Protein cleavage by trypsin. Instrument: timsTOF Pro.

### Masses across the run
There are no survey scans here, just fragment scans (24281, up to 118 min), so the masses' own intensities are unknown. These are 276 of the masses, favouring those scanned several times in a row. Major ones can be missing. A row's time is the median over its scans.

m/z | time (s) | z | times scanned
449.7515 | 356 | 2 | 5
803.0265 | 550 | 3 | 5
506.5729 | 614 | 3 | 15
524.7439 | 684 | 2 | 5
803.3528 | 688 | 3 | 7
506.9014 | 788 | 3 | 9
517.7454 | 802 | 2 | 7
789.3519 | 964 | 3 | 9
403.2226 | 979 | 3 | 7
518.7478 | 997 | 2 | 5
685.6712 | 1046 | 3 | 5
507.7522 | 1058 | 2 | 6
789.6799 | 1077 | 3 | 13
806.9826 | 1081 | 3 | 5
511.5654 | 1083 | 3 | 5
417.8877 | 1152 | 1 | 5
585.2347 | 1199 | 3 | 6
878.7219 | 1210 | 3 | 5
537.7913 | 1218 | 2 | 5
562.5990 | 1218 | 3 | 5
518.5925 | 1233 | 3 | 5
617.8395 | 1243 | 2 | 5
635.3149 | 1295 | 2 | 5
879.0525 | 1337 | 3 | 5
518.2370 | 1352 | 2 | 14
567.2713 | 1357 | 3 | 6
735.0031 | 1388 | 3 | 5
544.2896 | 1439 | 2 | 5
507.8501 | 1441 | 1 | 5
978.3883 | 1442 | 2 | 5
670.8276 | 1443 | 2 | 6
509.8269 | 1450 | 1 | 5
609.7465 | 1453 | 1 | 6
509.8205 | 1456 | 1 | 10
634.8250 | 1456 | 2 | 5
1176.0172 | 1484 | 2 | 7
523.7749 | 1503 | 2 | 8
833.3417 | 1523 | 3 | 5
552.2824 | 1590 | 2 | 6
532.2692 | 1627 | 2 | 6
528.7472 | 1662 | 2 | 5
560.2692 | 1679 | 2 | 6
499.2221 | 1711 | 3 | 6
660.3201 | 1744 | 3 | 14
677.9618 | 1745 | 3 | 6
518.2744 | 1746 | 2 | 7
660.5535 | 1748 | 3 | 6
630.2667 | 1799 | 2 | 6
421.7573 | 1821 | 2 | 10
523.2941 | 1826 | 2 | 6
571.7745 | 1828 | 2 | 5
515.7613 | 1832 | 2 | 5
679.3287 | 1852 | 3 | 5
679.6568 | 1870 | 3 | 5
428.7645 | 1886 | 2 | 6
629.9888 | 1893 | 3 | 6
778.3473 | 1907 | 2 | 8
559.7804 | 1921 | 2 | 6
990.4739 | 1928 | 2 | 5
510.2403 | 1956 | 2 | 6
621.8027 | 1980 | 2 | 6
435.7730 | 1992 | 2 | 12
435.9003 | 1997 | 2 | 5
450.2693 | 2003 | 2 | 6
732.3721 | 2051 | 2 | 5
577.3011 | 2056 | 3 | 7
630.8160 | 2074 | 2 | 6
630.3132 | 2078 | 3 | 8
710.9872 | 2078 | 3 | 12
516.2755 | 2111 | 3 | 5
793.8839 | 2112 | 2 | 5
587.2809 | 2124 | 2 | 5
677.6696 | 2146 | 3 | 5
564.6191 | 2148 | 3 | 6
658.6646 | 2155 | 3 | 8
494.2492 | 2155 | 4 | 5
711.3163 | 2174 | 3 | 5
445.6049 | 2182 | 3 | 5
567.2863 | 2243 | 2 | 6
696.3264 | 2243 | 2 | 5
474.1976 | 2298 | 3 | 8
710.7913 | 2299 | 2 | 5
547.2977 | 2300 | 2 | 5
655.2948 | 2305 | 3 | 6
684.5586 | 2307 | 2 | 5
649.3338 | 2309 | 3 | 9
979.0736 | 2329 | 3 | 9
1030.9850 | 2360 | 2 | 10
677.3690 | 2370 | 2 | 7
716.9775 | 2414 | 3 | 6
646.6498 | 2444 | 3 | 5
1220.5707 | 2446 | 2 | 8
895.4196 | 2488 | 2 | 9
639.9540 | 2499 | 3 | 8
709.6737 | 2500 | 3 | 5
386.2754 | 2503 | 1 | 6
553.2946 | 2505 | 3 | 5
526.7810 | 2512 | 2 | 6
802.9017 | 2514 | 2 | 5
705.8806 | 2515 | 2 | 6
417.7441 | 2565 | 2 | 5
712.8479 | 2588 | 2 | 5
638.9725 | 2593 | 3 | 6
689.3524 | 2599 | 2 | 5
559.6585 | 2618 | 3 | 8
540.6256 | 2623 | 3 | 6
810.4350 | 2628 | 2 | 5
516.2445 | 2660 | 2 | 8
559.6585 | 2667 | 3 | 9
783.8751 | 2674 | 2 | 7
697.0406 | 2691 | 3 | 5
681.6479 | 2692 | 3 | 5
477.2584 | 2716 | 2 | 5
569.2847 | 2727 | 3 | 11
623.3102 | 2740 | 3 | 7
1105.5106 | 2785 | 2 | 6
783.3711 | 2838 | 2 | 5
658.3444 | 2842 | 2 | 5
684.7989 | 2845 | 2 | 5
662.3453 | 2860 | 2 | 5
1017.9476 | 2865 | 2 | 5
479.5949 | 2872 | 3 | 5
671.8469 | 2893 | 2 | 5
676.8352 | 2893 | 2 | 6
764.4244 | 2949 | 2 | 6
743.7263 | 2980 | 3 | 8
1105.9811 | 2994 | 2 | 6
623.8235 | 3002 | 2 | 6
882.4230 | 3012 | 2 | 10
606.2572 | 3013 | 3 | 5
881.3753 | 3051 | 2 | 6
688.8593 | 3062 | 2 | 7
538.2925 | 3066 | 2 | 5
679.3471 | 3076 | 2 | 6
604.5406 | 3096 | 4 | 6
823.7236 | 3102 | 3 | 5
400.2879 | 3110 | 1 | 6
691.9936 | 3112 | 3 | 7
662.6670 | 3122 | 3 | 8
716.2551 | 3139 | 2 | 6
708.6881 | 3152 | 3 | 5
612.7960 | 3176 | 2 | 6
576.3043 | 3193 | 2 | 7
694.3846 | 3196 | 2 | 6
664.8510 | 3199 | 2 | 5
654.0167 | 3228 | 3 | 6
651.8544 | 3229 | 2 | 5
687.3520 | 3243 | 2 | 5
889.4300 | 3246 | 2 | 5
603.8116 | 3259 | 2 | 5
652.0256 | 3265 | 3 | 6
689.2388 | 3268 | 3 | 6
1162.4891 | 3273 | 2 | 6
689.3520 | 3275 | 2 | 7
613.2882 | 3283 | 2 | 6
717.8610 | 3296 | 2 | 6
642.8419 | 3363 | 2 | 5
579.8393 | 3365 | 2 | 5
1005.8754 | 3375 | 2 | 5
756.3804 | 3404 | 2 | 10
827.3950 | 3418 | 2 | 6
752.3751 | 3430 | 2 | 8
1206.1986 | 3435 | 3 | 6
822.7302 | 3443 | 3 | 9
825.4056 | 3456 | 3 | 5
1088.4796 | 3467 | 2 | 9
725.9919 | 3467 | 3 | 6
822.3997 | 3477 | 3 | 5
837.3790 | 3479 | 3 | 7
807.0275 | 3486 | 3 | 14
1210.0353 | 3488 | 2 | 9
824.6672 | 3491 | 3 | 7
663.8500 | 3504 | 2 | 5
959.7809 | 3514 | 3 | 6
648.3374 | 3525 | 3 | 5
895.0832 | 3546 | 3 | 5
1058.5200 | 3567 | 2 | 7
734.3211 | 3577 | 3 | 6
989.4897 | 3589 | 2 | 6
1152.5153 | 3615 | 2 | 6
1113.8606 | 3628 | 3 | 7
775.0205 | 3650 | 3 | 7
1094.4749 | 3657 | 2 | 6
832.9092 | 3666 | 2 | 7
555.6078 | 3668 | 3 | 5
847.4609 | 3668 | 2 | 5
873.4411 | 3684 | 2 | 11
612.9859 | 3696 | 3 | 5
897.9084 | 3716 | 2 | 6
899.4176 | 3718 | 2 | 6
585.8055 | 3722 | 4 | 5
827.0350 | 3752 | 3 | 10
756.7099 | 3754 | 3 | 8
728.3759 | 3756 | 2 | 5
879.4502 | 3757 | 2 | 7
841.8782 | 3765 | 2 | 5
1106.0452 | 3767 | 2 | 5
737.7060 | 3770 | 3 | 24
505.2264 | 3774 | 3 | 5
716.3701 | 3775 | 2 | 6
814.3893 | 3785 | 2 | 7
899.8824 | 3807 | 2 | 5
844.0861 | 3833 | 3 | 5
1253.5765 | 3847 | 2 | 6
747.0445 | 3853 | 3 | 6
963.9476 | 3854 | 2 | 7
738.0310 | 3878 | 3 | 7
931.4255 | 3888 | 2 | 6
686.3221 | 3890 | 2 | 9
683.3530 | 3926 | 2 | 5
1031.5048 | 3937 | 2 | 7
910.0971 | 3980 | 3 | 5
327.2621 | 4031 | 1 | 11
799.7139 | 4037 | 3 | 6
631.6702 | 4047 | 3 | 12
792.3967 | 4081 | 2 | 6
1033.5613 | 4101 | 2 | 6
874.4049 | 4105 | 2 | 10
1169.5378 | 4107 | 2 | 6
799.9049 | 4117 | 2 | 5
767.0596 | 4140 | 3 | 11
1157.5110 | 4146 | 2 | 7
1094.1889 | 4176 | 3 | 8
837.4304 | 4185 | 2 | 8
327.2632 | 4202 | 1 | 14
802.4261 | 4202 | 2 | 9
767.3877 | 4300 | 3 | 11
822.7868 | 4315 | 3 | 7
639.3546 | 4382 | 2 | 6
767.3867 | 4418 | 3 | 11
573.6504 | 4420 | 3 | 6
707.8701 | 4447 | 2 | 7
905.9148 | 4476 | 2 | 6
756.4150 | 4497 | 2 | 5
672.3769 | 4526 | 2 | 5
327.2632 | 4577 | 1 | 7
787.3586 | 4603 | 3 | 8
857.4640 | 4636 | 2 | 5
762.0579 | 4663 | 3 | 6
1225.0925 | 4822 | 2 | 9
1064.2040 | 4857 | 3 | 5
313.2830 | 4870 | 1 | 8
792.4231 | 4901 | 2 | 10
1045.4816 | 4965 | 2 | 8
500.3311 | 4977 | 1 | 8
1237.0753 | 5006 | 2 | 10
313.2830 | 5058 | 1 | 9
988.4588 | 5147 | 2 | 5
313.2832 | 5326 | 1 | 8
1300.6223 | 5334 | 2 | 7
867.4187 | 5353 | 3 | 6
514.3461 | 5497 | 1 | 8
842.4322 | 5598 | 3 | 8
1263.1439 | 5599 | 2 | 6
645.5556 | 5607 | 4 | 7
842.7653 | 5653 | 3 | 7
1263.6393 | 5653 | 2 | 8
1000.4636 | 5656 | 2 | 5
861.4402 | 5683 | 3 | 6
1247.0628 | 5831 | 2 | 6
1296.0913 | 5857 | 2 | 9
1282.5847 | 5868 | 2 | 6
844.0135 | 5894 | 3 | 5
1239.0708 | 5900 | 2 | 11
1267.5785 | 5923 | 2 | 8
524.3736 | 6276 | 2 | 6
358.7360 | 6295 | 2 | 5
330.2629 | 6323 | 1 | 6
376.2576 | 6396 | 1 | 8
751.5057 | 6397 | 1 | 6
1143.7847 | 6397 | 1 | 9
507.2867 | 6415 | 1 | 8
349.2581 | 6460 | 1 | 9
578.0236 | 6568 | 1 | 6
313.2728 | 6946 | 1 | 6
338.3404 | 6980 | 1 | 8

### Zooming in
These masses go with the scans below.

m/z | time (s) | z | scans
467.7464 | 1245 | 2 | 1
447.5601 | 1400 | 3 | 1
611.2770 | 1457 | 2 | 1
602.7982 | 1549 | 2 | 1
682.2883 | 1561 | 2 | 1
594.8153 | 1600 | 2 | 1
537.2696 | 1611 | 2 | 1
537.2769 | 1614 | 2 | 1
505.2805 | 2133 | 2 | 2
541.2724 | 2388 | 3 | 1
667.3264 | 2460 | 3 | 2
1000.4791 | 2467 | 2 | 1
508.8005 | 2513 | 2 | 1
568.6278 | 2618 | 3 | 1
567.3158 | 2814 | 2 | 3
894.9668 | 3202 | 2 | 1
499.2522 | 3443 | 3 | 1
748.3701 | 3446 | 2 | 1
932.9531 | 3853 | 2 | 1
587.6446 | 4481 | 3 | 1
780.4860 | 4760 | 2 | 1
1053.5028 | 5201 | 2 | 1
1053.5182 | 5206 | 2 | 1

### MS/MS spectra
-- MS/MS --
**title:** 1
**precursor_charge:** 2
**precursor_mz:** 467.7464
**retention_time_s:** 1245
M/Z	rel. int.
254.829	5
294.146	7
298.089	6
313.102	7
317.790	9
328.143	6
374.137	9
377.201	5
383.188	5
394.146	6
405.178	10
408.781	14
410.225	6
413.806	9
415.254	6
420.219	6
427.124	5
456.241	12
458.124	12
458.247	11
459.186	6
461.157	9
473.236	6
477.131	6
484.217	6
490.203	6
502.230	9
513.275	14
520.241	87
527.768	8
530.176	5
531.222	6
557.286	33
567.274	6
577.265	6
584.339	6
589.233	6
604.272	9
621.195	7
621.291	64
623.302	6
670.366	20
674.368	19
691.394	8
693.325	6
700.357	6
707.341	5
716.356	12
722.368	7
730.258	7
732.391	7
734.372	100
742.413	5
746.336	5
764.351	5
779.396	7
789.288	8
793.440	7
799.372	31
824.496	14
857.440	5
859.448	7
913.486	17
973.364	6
Fragment assignments:
* 734.372 = y6
* 520.241 = y4
* 621.291 = y5
* 716.356 = y6-H2O
* 456.241 = y4-CH4SO
* 405.178 = y3-H2O
* 502.230 = y4-H2O
* 374.137 = internal PEM[Oxidation]
* 294.146 = y2
* 415.254 = b4
Peptide matches:
1) SLITPEM[Oxidation]K [near certain]

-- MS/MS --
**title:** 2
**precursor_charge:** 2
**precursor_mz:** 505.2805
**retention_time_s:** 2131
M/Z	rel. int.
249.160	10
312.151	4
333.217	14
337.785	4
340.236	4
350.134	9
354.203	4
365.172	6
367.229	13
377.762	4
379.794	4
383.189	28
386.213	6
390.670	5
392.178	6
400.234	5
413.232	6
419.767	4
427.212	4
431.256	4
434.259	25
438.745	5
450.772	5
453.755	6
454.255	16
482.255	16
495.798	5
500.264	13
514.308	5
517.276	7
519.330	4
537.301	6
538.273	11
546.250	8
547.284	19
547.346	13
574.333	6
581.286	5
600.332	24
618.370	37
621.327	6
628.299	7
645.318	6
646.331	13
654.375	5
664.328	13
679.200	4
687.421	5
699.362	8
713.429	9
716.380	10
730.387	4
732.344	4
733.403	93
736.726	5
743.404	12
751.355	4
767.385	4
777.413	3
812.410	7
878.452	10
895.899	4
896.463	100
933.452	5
Fragment assignments:
* 896.463 = y8
* 733.403 = y7
* 618.370 = y6
* 434.259 = y4
* 333.217 = y3
* 547.346 = y5
* 249.160 = a2
* 716.380 = y7-NH3
* 878.452 = y8-H2O
* 350.134 = internal YDA
* 392.178 = b3
Peptide matches:
1) IYDALTVSK [near certain]

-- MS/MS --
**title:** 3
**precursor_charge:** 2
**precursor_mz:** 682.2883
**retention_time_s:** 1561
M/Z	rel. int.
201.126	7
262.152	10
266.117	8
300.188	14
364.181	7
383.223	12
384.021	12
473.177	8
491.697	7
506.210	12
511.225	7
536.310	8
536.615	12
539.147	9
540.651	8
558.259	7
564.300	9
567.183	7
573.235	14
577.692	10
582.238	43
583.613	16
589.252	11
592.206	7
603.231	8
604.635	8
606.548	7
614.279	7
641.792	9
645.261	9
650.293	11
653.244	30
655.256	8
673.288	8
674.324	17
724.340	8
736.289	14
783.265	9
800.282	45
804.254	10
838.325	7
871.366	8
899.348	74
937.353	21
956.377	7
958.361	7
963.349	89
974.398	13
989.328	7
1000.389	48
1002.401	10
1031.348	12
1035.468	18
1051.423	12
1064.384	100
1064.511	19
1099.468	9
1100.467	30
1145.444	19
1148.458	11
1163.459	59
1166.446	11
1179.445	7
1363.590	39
Fragment assignments:
* 1064.384 = y8
* 963.349 = y7
* 899.348 = y7-CH4SO
* 1163.459 = y9
* 800.282 = y6
* 582.238 = y9(2+)
* 653.244 = y5
* 1145.444 = y9-H2O
* 736.289 = y6-CH4SO
* 573.235 = y9-H2O(2+)
* 300.188 = b3
* 383.223 = b4-H2O
* 506.210 = y4
* 650.293 = precursor-CH4SO(2+)
* 589.252 = y5-CH4SO
* 262.152 = y2
* 564.300 = b5
* 539.147 = internal M[Oxidation]M[Oxidation]ED
* 783.265 = y6-NH3
* 1099.468 = y9-CH4SO
* 673.288 = precursor-H2O(2+)
* 473.177 = y7-H2O(2+)
* 201.126 = b2
* 364.181 = internal VTY
Peptide matches:
1) SIVTYM[Oxidation]M[Oxidation]EDSR [near certain]

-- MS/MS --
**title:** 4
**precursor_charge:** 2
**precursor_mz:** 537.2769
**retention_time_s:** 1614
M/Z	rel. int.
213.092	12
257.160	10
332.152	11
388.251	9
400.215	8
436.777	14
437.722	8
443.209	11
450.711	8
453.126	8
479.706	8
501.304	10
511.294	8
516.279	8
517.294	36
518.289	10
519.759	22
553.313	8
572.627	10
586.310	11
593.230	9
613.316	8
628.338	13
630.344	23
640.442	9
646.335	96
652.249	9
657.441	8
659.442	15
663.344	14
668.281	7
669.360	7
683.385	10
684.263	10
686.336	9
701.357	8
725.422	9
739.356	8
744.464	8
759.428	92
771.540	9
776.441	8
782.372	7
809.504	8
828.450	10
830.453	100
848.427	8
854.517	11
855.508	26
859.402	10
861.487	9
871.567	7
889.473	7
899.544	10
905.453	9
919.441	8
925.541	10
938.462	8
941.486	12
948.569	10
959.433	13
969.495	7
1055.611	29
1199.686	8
Fragment assignments:
* 830.453 = y7
* 646.335 = y5
* 759.428 = y6
* 517.294 = y4
* 941.486 = y8-NH3
* 443.209 = internal AIEE
* 257.160 = y2-H2O
* 388.251 = y3
* 668.281 = b6-H2O
Peptide matches:
1) DQAIEELQK [near certain]

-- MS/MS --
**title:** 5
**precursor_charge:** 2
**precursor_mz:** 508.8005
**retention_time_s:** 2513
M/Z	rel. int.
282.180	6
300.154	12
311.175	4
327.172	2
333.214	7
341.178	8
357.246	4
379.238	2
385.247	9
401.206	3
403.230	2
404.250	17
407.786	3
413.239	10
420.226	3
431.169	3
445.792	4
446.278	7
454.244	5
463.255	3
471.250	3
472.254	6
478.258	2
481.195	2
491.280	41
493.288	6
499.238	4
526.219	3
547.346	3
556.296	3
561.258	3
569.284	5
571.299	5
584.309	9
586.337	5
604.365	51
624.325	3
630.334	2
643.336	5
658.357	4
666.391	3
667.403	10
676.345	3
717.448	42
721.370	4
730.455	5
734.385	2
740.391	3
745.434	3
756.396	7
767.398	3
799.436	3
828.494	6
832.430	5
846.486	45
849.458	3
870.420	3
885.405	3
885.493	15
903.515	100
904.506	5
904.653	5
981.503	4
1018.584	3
Fragment assignments:
* 903.515 = y9
* 604.365 = y6
* 846.486 = y8
* 717.448 = y7
* 491.280 = y5
* 404.250 = y4
* 885.493 = y9-H2O
* 300.154 = b3
* 413.239 = b4
* 333.214 = y3
* 666.391 = b7-H2O
Peptide matches:
1) IGELISASVK [near certain]

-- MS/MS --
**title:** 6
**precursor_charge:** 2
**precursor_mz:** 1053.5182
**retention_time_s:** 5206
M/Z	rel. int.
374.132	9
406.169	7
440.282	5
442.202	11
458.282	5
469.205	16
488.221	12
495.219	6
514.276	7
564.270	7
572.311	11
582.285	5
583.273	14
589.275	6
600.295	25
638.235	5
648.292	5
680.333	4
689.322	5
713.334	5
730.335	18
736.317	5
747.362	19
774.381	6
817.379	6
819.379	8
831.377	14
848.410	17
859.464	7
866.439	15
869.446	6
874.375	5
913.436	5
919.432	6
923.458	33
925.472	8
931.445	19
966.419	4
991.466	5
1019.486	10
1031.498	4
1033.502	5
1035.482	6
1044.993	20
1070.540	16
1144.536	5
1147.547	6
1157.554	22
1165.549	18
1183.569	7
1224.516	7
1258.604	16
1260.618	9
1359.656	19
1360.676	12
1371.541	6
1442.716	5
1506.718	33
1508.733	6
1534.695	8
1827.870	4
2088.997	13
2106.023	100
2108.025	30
Fragment assignments:
* 923.458 = y8
* 1506.718 = y13
* 600.295 = b6
* 1157.554 = y10
* 1044.993 = precursor-NH3(2+)
* 931.445 = b9-H2O
* 1359.656 = y12
* 747.362 = b7
* 730.335 = b7-NH3
* 1165.549 = b11-H2O
* 848.410 = b8
* 1070.540 = y9
* 469.205 = b5-H2O
* 1258.604 = y11
* 866.439 = y7
* 583.273 = b6-NH3
* 831.377 = b8-NH3
* 374.132 = b4
* 1534.695 = b14
* 859.464 = y8-CH4SO
* 1183.569 = b11
* 440.282 = y4-H2O
* 582.285 = b6-H2O
* 1442.716 = y13-CH4SO
* 680.333 = y12(2+)
Peptide matches:
1) SGNDLIFTTSFGFM[Oxidation]NPTLK [near certain]

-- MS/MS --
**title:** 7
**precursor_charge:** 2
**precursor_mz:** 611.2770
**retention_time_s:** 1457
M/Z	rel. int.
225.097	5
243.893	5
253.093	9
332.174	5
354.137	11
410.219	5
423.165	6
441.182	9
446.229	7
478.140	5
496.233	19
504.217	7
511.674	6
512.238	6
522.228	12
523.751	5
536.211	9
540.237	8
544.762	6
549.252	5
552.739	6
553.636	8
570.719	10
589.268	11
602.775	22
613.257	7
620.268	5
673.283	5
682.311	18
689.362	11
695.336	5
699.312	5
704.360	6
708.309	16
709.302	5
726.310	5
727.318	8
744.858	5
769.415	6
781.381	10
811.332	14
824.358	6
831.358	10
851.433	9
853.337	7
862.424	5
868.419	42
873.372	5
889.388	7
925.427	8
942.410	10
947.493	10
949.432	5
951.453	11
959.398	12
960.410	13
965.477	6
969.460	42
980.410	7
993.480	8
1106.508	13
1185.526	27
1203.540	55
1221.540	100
Fragment assignments:
* 1221.540 = precursor
* 868.419 = y7
* 969.460 = y8
* 602.775 = precursor-NH3(2+)
* 496.233 = y4
* 682.311 = y5
* 708.309 = b6-H2O
* 1106.508 = y9
* 960.410 = b8
* 522.228 = b5-H2O
* 951.453 = y8-H2O
* 354.137 = b3
* 942.410 = b8-H2O
* 781.381 = y6
* 253.093 = b2
* 536.211 = internal WYAD
* 540.237 = b5
* 889.388 = b7
* 423.165 = b4-H2O
* 544.762 = y9-H2O(2+)
* 512.238 = a5
* 726.310 = b6
* 225.097 = a2
Peptide matches:
1) DHTSVWYADK [near certain]

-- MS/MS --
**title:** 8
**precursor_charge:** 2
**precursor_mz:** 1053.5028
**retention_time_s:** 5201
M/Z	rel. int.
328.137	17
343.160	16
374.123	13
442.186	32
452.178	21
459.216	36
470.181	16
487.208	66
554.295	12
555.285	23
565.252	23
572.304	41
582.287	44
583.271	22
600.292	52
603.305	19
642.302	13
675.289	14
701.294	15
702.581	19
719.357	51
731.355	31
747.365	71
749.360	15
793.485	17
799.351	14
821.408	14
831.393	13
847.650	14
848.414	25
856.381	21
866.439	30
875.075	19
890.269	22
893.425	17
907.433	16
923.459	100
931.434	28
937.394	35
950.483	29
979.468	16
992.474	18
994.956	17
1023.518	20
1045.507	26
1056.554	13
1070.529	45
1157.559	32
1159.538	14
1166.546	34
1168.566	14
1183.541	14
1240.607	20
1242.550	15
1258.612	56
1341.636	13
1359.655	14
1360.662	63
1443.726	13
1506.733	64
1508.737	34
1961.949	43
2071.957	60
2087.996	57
The same precursor as scan 6 and at about the same time. Shared peaks include scan 6's b8, y7, y8, y9, y10, y11, y12 and y13.
Fragment assignments:
* 923.459 = y8
* 747.365 = b7
* 487.208 = b5
* 1506.733 = y13
* 1258.612 = y11
* 600.292 = b6
* 1070.529 = y9
* 582.287 = b6-H2O
* 1961.949 = y17
* 572.304 = a6
* 459.216 = a5
* 1166.546 = b11-NH3
* 1157.559 = y10
* 866.439 = y7
* 931.434 = b9-H2O
* 848.414 = b8
* 583.271 = b6-NH3
* 1240.607 = b12
* 470.181 = b5-NH3
* 343.160 = internal NDL
* 1359.655 = y12
* 1183.541 = b11
* 831.393 = b8-NH3
* 1341.636 = y12-H2O
* 374.123 = b4
Peptide matches:
1) SGNDLIFTTSFGFM[Oxidation]NPTLK [near certain]

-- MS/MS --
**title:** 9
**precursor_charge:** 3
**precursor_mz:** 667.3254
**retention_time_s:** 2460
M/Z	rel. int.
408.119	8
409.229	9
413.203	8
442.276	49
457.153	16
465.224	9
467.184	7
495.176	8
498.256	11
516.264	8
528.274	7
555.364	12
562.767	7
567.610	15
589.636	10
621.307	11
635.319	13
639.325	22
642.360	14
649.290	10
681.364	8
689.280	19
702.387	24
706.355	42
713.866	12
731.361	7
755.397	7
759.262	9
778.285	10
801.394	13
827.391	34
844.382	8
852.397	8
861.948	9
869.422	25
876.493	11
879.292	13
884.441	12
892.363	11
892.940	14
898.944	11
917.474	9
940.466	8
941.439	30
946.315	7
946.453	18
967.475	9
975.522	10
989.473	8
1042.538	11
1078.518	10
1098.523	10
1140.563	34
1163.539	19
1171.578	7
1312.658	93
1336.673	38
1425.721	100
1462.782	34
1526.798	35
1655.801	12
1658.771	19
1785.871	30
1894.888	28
Fragment assignments:
* 1425.721 = y13
* 1312.658 = y12
* 706.355 = y6
* 1526.798 = y14
* 1140.563 = y10
* 1462.782 = y14-CH4SO
* 941.439 = y17-NH3(2+)
* 869.422 = y7
* 457.153 = b4-NH3
* 892.940 = y16(2+)
* 642.360 = y6-CH4SO
* 635.319 = y5
* 884.441 = y16-NH3(2+)
* 1655.801 = y15
* 621.307 = y11(2+)
* 975.522 = y9-CH4SO
* 940.466 = y8
* 852.397 = y7-NH3
* 755.397 = y14-NH3(2+)
Peptide matches:
1) TNEETIATTVAYANAM[Oxidation]RK [near certain]
Looks chimeric with: GLSEDEM[Oxidation]LPVAR, 2+, precursor 666.82. Ions: y4 442.276, y6 702.387, b7 778.285, y8 946.453

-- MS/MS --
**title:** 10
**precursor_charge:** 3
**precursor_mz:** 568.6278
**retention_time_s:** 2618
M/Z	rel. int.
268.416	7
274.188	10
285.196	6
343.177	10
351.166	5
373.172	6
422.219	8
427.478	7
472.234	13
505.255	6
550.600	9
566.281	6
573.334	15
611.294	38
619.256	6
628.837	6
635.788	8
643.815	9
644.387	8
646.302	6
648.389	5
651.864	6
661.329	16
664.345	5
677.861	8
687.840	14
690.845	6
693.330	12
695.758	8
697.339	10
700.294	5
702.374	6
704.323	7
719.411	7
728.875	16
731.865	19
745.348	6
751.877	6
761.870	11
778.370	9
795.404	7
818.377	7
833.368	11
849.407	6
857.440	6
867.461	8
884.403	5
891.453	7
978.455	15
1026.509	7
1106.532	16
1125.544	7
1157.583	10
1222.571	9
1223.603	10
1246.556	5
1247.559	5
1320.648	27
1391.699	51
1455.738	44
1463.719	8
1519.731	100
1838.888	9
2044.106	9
Fragment assignments:
* 1519.731 = y14
* 1391.699 = y12
* 1455.738 = y14-CH4SO
* 611.294 = y10(2+)
* 1320.648 = y11
* 731.865 = y13(2+)
* 1106.532 = y9
* 573.334 = y5
* 978.455 = y8
* 687.840 = y12-NH3(2+)
* 1157.583 = y10-CH4SO
* 343.177 = y6-NH3(2+)
* 274.188 = y2
* 566.281 = b11(2+)
* 702.374 = y6
* 849.407 = y7
* 373.172 = internal DKE
Peptide matches:
1) ALGAAVDKEM[Oxidation]EALDVR [near certain]

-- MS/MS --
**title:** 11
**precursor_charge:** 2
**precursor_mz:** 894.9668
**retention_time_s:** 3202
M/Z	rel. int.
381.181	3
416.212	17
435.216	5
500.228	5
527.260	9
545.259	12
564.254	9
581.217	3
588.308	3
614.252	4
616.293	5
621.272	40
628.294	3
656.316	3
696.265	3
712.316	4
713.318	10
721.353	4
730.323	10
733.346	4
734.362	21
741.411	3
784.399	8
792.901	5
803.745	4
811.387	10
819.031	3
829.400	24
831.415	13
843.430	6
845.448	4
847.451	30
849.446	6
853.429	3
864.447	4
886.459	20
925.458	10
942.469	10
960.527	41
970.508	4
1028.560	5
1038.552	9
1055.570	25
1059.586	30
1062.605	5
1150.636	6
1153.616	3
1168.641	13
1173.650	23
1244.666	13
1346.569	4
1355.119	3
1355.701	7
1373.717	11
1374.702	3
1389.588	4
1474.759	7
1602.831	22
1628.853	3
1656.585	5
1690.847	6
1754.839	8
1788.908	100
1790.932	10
Fragment assignments:
* 960.527 = y10
* 621.272 = y7
* 847.451 = y9
* 1059.586 = y11
* 1055.570 = b10
* 829.400 = b8
* 1173.650 = y12
* 1602.831 = y16
* 734.362 = y8
* 886.459 = precursor-NH3(2+)
* 416.212 = b4
* 1244.666 = y13
* 1168.641 = b11
* 545.259 = b5
* 1373.717 = y14
* 713.318 = b7-NH3
* 925.458 = b9-NH3
* 811.387 = b8-H2O
* 942.469 = b9
* 730.323 = b7
* 1038.552 = b10-NH3
* 564.254 = y6
* 1474.759 = y15
* 1355.701 = y14-H2O
* 1150.636 = b11-H2O
* 616.293 = b6
* 435.216 = y5
* 792.901 = y16-H2O(2+)
* 712.316 = b7-H2O
* 845.448 = y17(2+)
Peptide matches:
1) VSQTEANVLLIGESGSGK [near certain]

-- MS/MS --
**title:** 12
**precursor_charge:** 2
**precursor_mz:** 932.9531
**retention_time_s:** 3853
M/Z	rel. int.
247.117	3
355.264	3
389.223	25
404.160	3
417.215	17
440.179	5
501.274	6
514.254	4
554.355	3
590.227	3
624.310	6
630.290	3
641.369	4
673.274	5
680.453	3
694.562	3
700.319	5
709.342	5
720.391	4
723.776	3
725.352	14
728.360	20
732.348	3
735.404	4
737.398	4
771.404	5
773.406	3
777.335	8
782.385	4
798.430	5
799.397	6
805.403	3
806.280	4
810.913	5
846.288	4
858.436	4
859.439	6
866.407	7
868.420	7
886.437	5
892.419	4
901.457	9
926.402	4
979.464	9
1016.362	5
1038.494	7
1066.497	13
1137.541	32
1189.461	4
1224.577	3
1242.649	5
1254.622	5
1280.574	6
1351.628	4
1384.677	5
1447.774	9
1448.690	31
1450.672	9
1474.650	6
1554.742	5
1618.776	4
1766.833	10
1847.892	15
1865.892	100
Fragment assignments:
* 1137.541 = y10
* 1448.690 = y13
* 728.360 = b7
* 417.215 = b4
* 1066.497 = y9
* 979.464 = y8
* 868.420 = b9-H2O
* 799.397 = b8
* 886.437 = b9
* 771.404 = a8
* 1351.628 = y12
* 1618.776 = y15
* 858.436 = a9
* 735.404 = b8-CH4SO
* 1224.577 = b12-H2O
Peptide matches:
1) VM[Oxidation]GLPDVASLQDEM[Oxidation]ISK [very likely]

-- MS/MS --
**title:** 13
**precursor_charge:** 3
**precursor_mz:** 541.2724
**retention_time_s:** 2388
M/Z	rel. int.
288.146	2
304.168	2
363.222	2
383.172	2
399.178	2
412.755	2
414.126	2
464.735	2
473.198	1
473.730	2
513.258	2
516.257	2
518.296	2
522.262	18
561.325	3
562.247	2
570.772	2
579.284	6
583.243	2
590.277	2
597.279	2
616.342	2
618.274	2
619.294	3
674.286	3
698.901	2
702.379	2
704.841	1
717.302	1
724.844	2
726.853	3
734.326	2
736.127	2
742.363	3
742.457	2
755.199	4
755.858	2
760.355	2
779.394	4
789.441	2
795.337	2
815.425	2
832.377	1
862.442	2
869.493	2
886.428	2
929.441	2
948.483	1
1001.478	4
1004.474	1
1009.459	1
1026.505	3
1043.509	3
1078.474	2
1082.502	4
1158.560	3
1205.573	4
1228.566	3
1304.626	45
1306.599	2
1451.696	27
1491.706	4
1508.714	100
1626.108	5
Fragment assignments:
* 1508.714 = y13
* 1304.626 = y11
* 1451.696 = y12
* 522.262 = y9(2+)
* 579.284 = b5
* 1491.706 = y13-NH3
* 1026.505 = y9-NH3
* 1043.509 = y9
* 618.274 = y5
* 929.441 = y8-NH3
* 513.258 = y9-H2O(2+)
* 473.730 = y8(2+)
* 570.772 = y10-NH3(2+)
* 464.735 = y8-H2O(2+)
* 760.355 = b7-NH3
Peptide matches:
1) IGFFNPTARGQEER [very likely]

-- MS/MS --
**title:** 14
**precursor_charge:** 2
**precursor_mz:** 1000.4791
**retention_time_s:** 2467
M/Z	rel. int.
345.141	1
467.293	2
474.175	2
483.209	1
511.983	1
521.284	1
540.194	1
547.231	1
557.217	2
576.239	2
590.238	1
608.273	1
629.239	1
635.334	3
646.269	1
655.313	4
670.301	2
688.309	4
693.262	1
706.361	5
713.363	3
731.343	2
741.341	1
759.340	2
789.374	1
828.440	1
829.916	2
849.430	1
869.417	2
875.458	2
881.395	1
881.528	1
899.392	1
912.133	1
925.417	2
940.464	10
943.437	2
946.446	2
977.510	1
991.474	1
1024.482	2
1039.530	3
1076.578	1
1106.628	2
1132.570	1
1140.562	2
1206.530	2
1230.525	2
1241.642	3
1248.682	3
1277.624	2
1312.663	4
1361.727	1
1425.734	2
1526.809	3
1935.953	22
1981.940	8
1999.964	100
Same neutral mass as scan 9, in a different charge state and at about the same time. Shared peaks include scan 9's y5, y6, y7, y8, y10, y12, y13 and y14.
Fragment assignments:
* 1999.964 = precursor
* 940.464 = y8
* 706.361 = y6
* 1312.663 = y12
* 688.309 = b6
* 635.334 = y5
* 1039.530 = y9
* 1526.809 = y14
* 1241.642 = y11
* 1140.562 = y10
* 670.301 = b6-H2O
* 869.417 = y7
* 557.217 = b5-H2O
* 1425.734 = y13
* 759.340 = b7
* 474.175 = b4
* 943.437 = b9-H2O
* 521.284 = y4
* 991.474 = precursor-H2O(2+)
* 741.341 = b7-H2O
* 828.440 = y15(2+)
* 1076.578 = y10-CH4SO
* 345.141 = b3
Peptide matches:
1) TNEETIATTVAYANAM[Oxidation]RK [near certain]

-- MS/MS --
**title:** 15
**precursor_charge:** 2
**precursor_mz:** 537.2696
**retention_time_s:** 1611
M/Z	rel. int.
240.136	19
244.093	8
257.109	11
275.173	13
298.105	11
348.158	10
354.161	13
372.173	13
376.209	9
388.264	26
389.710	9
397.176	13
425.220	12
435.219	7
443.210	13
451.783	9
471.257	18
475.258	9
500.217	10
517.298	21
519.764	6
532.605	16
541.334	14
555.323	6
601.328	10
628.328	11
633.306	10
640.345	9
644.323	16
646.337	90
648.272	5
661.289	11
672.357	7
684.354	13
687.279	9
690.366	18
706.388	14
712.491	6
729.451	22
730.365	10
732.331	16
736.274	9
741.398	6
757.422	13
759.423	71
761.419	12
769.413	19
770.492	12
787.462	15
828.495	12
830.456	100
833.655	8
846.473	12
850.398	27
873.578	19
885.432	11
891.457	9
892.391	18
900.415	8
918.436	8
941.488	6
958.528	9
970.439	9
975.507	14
Same precursor as scan 4 and at about the same time. Shared peaks include that scan's y4, y5, y6 and y7.
Fragment assignments:
* 830.456 = y7
* 646.337 = y5
* 759.423 = y6
* 517.298 = y4
* 471.257 = y8-NH3(2+)
* 275.173 = y2
* 443.210 = internal AIEE
* 298.105 = b3-NH3
* 628.328 = y5-H2O
* 958.528 = y8
* 244.093 = b2
* 941.488 = y8-NH3
Peptide matches:
1) DQAIEELQK [near certain]

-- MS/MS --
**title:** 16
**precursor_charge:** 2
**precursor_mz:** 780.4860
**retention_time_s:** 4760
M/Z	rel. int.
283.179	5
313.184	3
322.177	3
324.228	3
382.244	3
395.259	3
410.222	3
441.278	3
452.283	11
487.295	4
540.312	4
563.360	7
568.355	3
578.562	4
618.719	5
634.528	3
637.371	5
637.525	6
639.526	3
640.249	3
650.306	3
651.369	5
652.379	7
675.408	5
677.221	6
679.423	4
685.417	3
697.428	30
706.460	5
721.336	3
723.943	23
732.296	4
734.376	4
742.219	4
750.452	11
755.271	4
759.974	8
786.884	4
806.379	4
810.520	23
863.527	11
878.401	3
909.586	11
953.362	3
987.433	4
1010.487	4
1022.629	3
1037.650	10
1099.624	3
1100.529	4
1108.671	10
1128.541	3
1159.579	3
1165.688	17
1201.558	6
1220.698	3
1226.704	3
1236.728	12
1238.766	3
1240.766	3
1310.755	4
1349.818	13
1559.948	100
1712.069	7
Fragment assignments:
* 1559.948 = precursor
* 697.428 = y6
* 723.943 = y14(2+)
* 810.520 = y7
* 1165.688 = y11
* 1349.818 = y13
* 1236.728 = y12
* 863.527 = b9
* 452.283 = b5
* 909.586 = y8
* 750.452 = b8
* 1108.671 = y10
* 1037.650 = y9
* 651.369 = b7
* 675.408 = y13(2+)
* 487.295 = y4
* 395.259 = b4
* 313.184 = internal VVN
* 324.228 = b3
Peptide matches:
1) LPLAGAQVLPIVVNR [near certain]

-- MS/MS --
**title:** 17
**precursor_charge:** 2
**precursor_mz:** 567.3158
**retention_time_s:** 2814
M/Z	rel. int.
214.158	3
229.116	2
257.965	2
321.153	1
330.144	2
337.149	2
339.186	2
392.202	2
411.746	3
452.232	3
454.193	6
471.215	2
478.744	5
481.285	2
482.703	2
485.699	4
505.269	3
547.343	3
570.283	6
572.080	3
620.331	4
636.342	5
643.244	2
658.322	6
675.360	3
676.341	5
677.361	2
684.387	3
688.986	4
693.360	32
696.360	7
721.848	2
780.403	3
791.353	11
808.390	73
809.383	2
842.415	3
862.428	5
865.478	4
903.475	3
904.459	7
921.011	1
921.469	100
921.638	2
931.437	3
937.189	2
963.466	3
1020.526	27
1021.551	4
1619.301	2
Fragment assignments:
* 921.469 = y8
* 808.390 = y7
* 693.360 = y6
* 791.353 = y7-NH3
* 904.459 = y8-NH3
* 636.342 = y5
* 676.341 = y6-NH3
* 452.232 = y8-H2O(2+)
* 505.269 = y4-NH3
* 903.475 = y8-H2O
* 229.116 = internal ID
* 321.153 = y2-NH3
Peptide matches:
1) IVIDGNAIYR [very likely]

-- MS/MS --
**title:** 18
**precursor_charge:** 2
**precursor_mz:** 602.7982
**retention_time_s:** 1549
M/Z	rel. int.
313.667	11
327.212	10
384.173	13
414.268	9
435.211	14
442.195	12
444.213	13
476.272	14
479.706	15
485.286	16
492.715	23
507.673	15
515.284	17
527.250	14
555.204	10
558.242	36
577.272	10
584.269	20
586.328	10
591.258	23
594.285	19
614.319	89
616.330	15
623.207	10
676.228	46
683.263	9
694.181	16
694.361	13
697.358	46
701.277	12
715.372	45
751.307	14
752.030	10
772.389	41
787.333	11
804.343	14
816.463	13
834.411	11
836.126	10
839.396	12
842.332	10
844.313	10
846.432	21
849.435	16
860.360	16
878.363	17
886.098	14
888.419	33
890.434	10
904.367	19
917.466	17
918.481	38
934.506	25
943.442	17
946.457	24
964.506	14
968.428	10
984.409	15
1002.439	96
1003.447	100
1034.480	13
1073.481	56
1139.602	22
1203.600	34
Fragment assignments:
* 1003.447 = b9 M+1
* 1002.439 = b9
* 614.319 = b5
* 1073.481 = b10
* 697.358 = b6-H2O
* 715.372 = b6
* 772.389 = b7
* 492.715 = b9-H2O(2+)
* 591.258 = y6
* 594.285 = precursor-NH3(2+)
* 878.363 = y9
* 485.286 = b4
* 860.360 = y9-H2O
* 435.211 = b8-H2O(2+)
* 444.213 = b8(2+)
* 1034.480 = y10
* 586.328 = a5
* 327.212 = b2
Peptide matches:
1) [Carbamidomethyl]-IRTGETGDDAL [very likely]

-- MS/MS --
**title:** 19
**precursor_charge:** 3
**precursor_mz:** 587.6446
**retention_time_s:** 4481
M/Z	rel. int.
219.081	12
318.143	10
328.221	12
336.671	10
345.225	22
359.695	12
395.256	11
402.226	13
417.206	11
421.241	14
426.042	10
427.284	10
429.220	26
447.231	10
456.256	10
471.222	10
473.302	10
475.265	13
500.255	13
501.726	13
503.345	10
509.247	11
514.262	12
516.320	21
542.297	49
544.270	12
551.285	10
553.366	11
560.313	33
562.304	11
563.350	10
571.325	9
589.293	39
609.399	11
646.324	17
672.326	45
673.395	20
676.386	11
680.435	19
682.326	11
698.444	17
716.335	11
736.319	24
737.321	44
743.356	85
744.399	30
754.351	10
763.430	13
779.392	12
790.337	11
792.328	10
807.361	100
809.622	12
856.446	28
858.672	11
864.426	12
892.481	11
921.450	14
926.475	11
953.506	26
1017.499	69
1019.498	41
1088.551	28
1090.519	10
Fragment assignments:
* 807.361 = y7
* 1017.499 = y9
* 542.297 = b5-H2O
* 672.326 = y6-CH4SO
* 589.293 = y5
* 560.313 = b5
* 1088.551 = y10
* 856.446 = y8-CH4SO
* 429.220 = b4-H2O
* 953.506 = y9-CH4SO
* 736.319 = y6
* 345.225 = y3
* 673.395 = b6
* 680.435 = b7-CH4SO
* 500.255 = y9-H2O(2+)
* 328.221 = internal TLI
* 509.247 = y9(2+)
* 609.399 = b6-CH4SO
* 790.337 = y7-NH3
* 456.256 = y4-H2O
* 447.231 = b4
Peptide matches:
1) M[Oxidation]VVTLIAPIAM[Oxidation]DEGLR [near certain]

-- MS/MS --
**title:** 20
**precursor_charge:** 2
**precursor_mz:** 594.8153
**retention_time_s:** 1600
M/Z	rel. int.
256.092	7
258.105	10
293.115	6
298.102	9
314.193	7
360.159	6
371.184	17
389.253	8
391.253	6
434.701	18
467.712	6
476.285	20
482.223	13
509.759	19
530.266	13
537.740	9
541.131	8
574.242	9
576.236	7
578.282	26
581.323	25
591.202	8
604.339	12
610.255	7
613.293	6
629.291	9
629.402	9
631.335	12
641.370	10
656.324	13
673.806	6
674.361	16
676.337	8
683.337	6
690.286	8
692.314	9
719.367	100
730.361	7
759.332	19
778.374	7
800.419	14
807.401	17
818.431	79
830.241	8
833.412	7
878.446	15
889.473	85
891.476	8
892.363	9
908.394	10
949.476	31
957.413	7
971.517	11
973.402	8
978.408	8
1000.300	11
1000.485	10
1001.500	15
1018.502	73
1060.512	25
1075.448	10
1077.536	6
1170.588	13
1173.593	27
Fragment assignments:
* 719.367 = y6
* 889.473 = y8
* 818.431 = y7
* 1018.502 = y9
* 476.285 = y4
* 509.759 = y9(2+)
* 1001.500 = y9-NH3
* 800.419 = y7-H2O
* 604.339 = y5
* 389.253 = y3
Peptide matches:
1) AVEAVDQSITR [near certain]

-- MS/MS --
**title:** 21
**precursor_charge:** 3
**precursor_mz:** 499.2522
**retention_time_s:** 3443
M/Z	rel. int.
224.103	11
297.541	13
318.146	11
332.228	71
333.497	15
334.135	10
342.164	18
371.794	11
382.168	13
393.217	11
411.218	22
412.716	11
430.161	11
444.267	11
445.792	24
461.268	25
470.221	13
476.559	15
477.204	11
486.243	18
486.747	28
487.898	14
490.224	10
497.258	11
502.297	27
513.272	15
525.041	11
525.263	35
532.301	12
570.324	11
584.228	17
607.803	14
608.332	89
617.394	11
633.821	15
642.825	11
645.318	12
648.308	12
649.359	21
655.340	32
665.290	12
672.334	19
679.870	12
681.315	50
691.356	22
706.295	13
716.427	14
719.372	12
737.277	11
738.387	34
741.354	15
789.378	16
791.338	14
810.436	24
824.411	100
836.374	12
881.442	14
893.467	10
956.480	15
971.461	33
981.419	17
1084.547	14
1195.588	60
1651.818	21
Fragment assignments:
* 824.411 = y7
* 608.332 = y5
* 332.228 = y3
* 1195.588 = y10-H2O
* 525.263 = b5
* 461.268 = y4
* 691.356 = y12(2+)
* 672.334 = b6
* 486.243 = y8(2+)
* 741.354 = b7-H2O
* 633.821 = y11-H2O(2+)
* 1084.547 = y9
* 645.318 = internal PAELFS
* 719.372 = y6-H2O
* 412.716 = y7(2+)
* 642.825 = y11(2+)
Peptide matches:
1) NPAELFSEFEGKK [near certain]

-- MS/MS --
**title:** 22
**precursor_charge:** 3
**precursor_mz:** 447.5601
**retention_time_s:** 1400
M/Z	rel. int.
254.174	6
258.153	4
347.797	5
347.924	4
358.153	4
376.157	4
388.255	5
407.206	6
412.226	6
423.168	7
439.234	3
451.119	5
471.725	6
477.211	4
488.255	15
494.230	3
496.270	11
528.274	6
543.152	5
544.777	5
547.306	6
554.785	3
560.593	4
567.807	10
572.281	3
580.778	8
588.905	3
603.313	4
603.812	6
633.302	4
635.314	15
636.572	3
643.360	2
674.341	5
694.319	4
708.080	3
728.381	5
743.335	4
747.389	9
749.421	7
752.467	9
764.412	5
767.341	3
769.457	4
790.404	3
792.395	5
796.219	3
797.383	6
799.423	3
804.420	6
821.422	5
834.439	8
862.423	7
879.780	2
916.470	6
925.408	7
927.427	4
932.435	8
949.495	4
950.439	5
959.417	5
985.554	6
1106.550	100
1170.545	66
Fragment assignments:
* 1106.550 = y9-CH4SO
* 1170.545 = y9
* 635.314 = y10(2+)
* 925.408 = y7-NH3
* 528.274 = b5
* 471.725 = y7(2+)
* 407.206 = y6(2+)
* 477.211 = y4-NH3
* 633.302 = y5-NH3
* 258.153 = y2-CH4SO
* 603.313 = y10-CH4SO(2+)
* 494.230 = y4
Peptide matches:
1) AVDLEYRTAM[Oxidation]R [very likely]

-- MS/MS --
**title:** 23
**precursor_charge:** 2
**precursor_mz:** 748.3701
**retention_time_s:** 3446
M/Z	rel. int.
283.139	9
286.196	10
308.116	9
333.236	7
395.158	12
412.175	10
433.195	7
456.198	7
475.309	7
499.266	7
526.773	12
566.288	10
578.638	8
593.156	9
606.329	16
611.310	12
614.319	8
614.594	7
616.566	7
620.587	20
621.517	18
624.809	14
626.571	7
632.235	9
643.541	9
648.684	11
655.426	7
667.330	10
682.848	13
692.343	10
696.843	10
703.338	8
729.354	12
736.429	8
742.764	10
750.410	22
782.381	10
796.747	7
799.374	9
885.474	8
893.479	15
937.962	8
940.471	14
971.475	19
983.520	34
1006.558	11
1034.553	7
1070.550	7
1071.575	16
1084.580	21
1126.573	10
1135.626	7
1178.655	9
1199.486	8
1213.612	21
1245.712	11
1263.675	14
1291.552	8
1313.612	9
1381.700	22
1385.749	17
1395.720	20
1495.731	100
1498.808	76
Fragment assignments:
* 1495.731 = precursor
* 1381.700 = y12
* 1213.612 = y10
* 1084.580 = y9
* 971.475 = y8
* 682.848 = y12-NH3(2+)
* 395.158 = b4-NH3
* 412.175 = b4
* 283.139 = b3
Peptide matches:
1) NPAELFSEFEGKK [very likely]

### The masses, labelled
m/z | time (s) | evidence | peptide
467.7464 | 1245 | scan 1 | SLITPEM[Oxidation]K
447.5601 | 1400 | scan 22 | AVDLEYRTAM[Oxidation]R
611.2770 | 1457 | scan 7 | DHTSVWYADK
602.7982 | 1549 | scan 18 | [Carbamidomethyl]-IRTGETGDDAL
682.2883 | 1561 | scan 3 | SIVTYM[Oxidation]M[Oxidation]EDSR
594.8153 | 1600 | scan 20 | AVEAVDQSITR
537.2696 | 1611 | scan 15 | DQAIEELQK
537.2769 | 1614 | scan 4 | DQAIEELQK
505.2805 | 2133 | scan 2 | IYDALTVSK
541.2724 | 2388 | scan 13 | IGFFNPTARGQEER
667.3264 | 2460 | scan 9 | TNEETIATTVAYANAM[Oxidation]RK
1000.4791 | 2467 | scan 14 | TNEETIATTVAYANAM[Oxidation]RK
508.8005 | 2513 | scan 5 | IGELISASVK
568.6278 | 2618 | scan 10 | ALGAAVDKEM[Oxidation]EALDVR
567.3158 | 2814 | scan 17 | IVIDGNAIYR
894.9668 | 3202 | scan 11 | VSQTEANVLLIGESGSGK
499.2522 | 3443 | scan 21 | NPAELFSEFEGKK
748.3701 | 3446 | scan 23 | NPAELFSEFEGKK
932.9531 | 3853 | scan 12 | VM[Oxidation]GLPDVASLQDEM[Oxidation]ISK
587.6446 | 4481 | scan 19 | M[Oxidation]VVTLIAPIAM[Oxidation]DEGLR
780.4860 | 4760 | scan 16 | LPLAGAQVLPIVVNR
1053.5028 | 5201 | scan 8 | SGNDLIFTTSFGFM[Oxidation]NPTLK
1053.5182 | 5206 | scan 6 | SGNDLIFTTSFGFM[Oxidation]NPTLK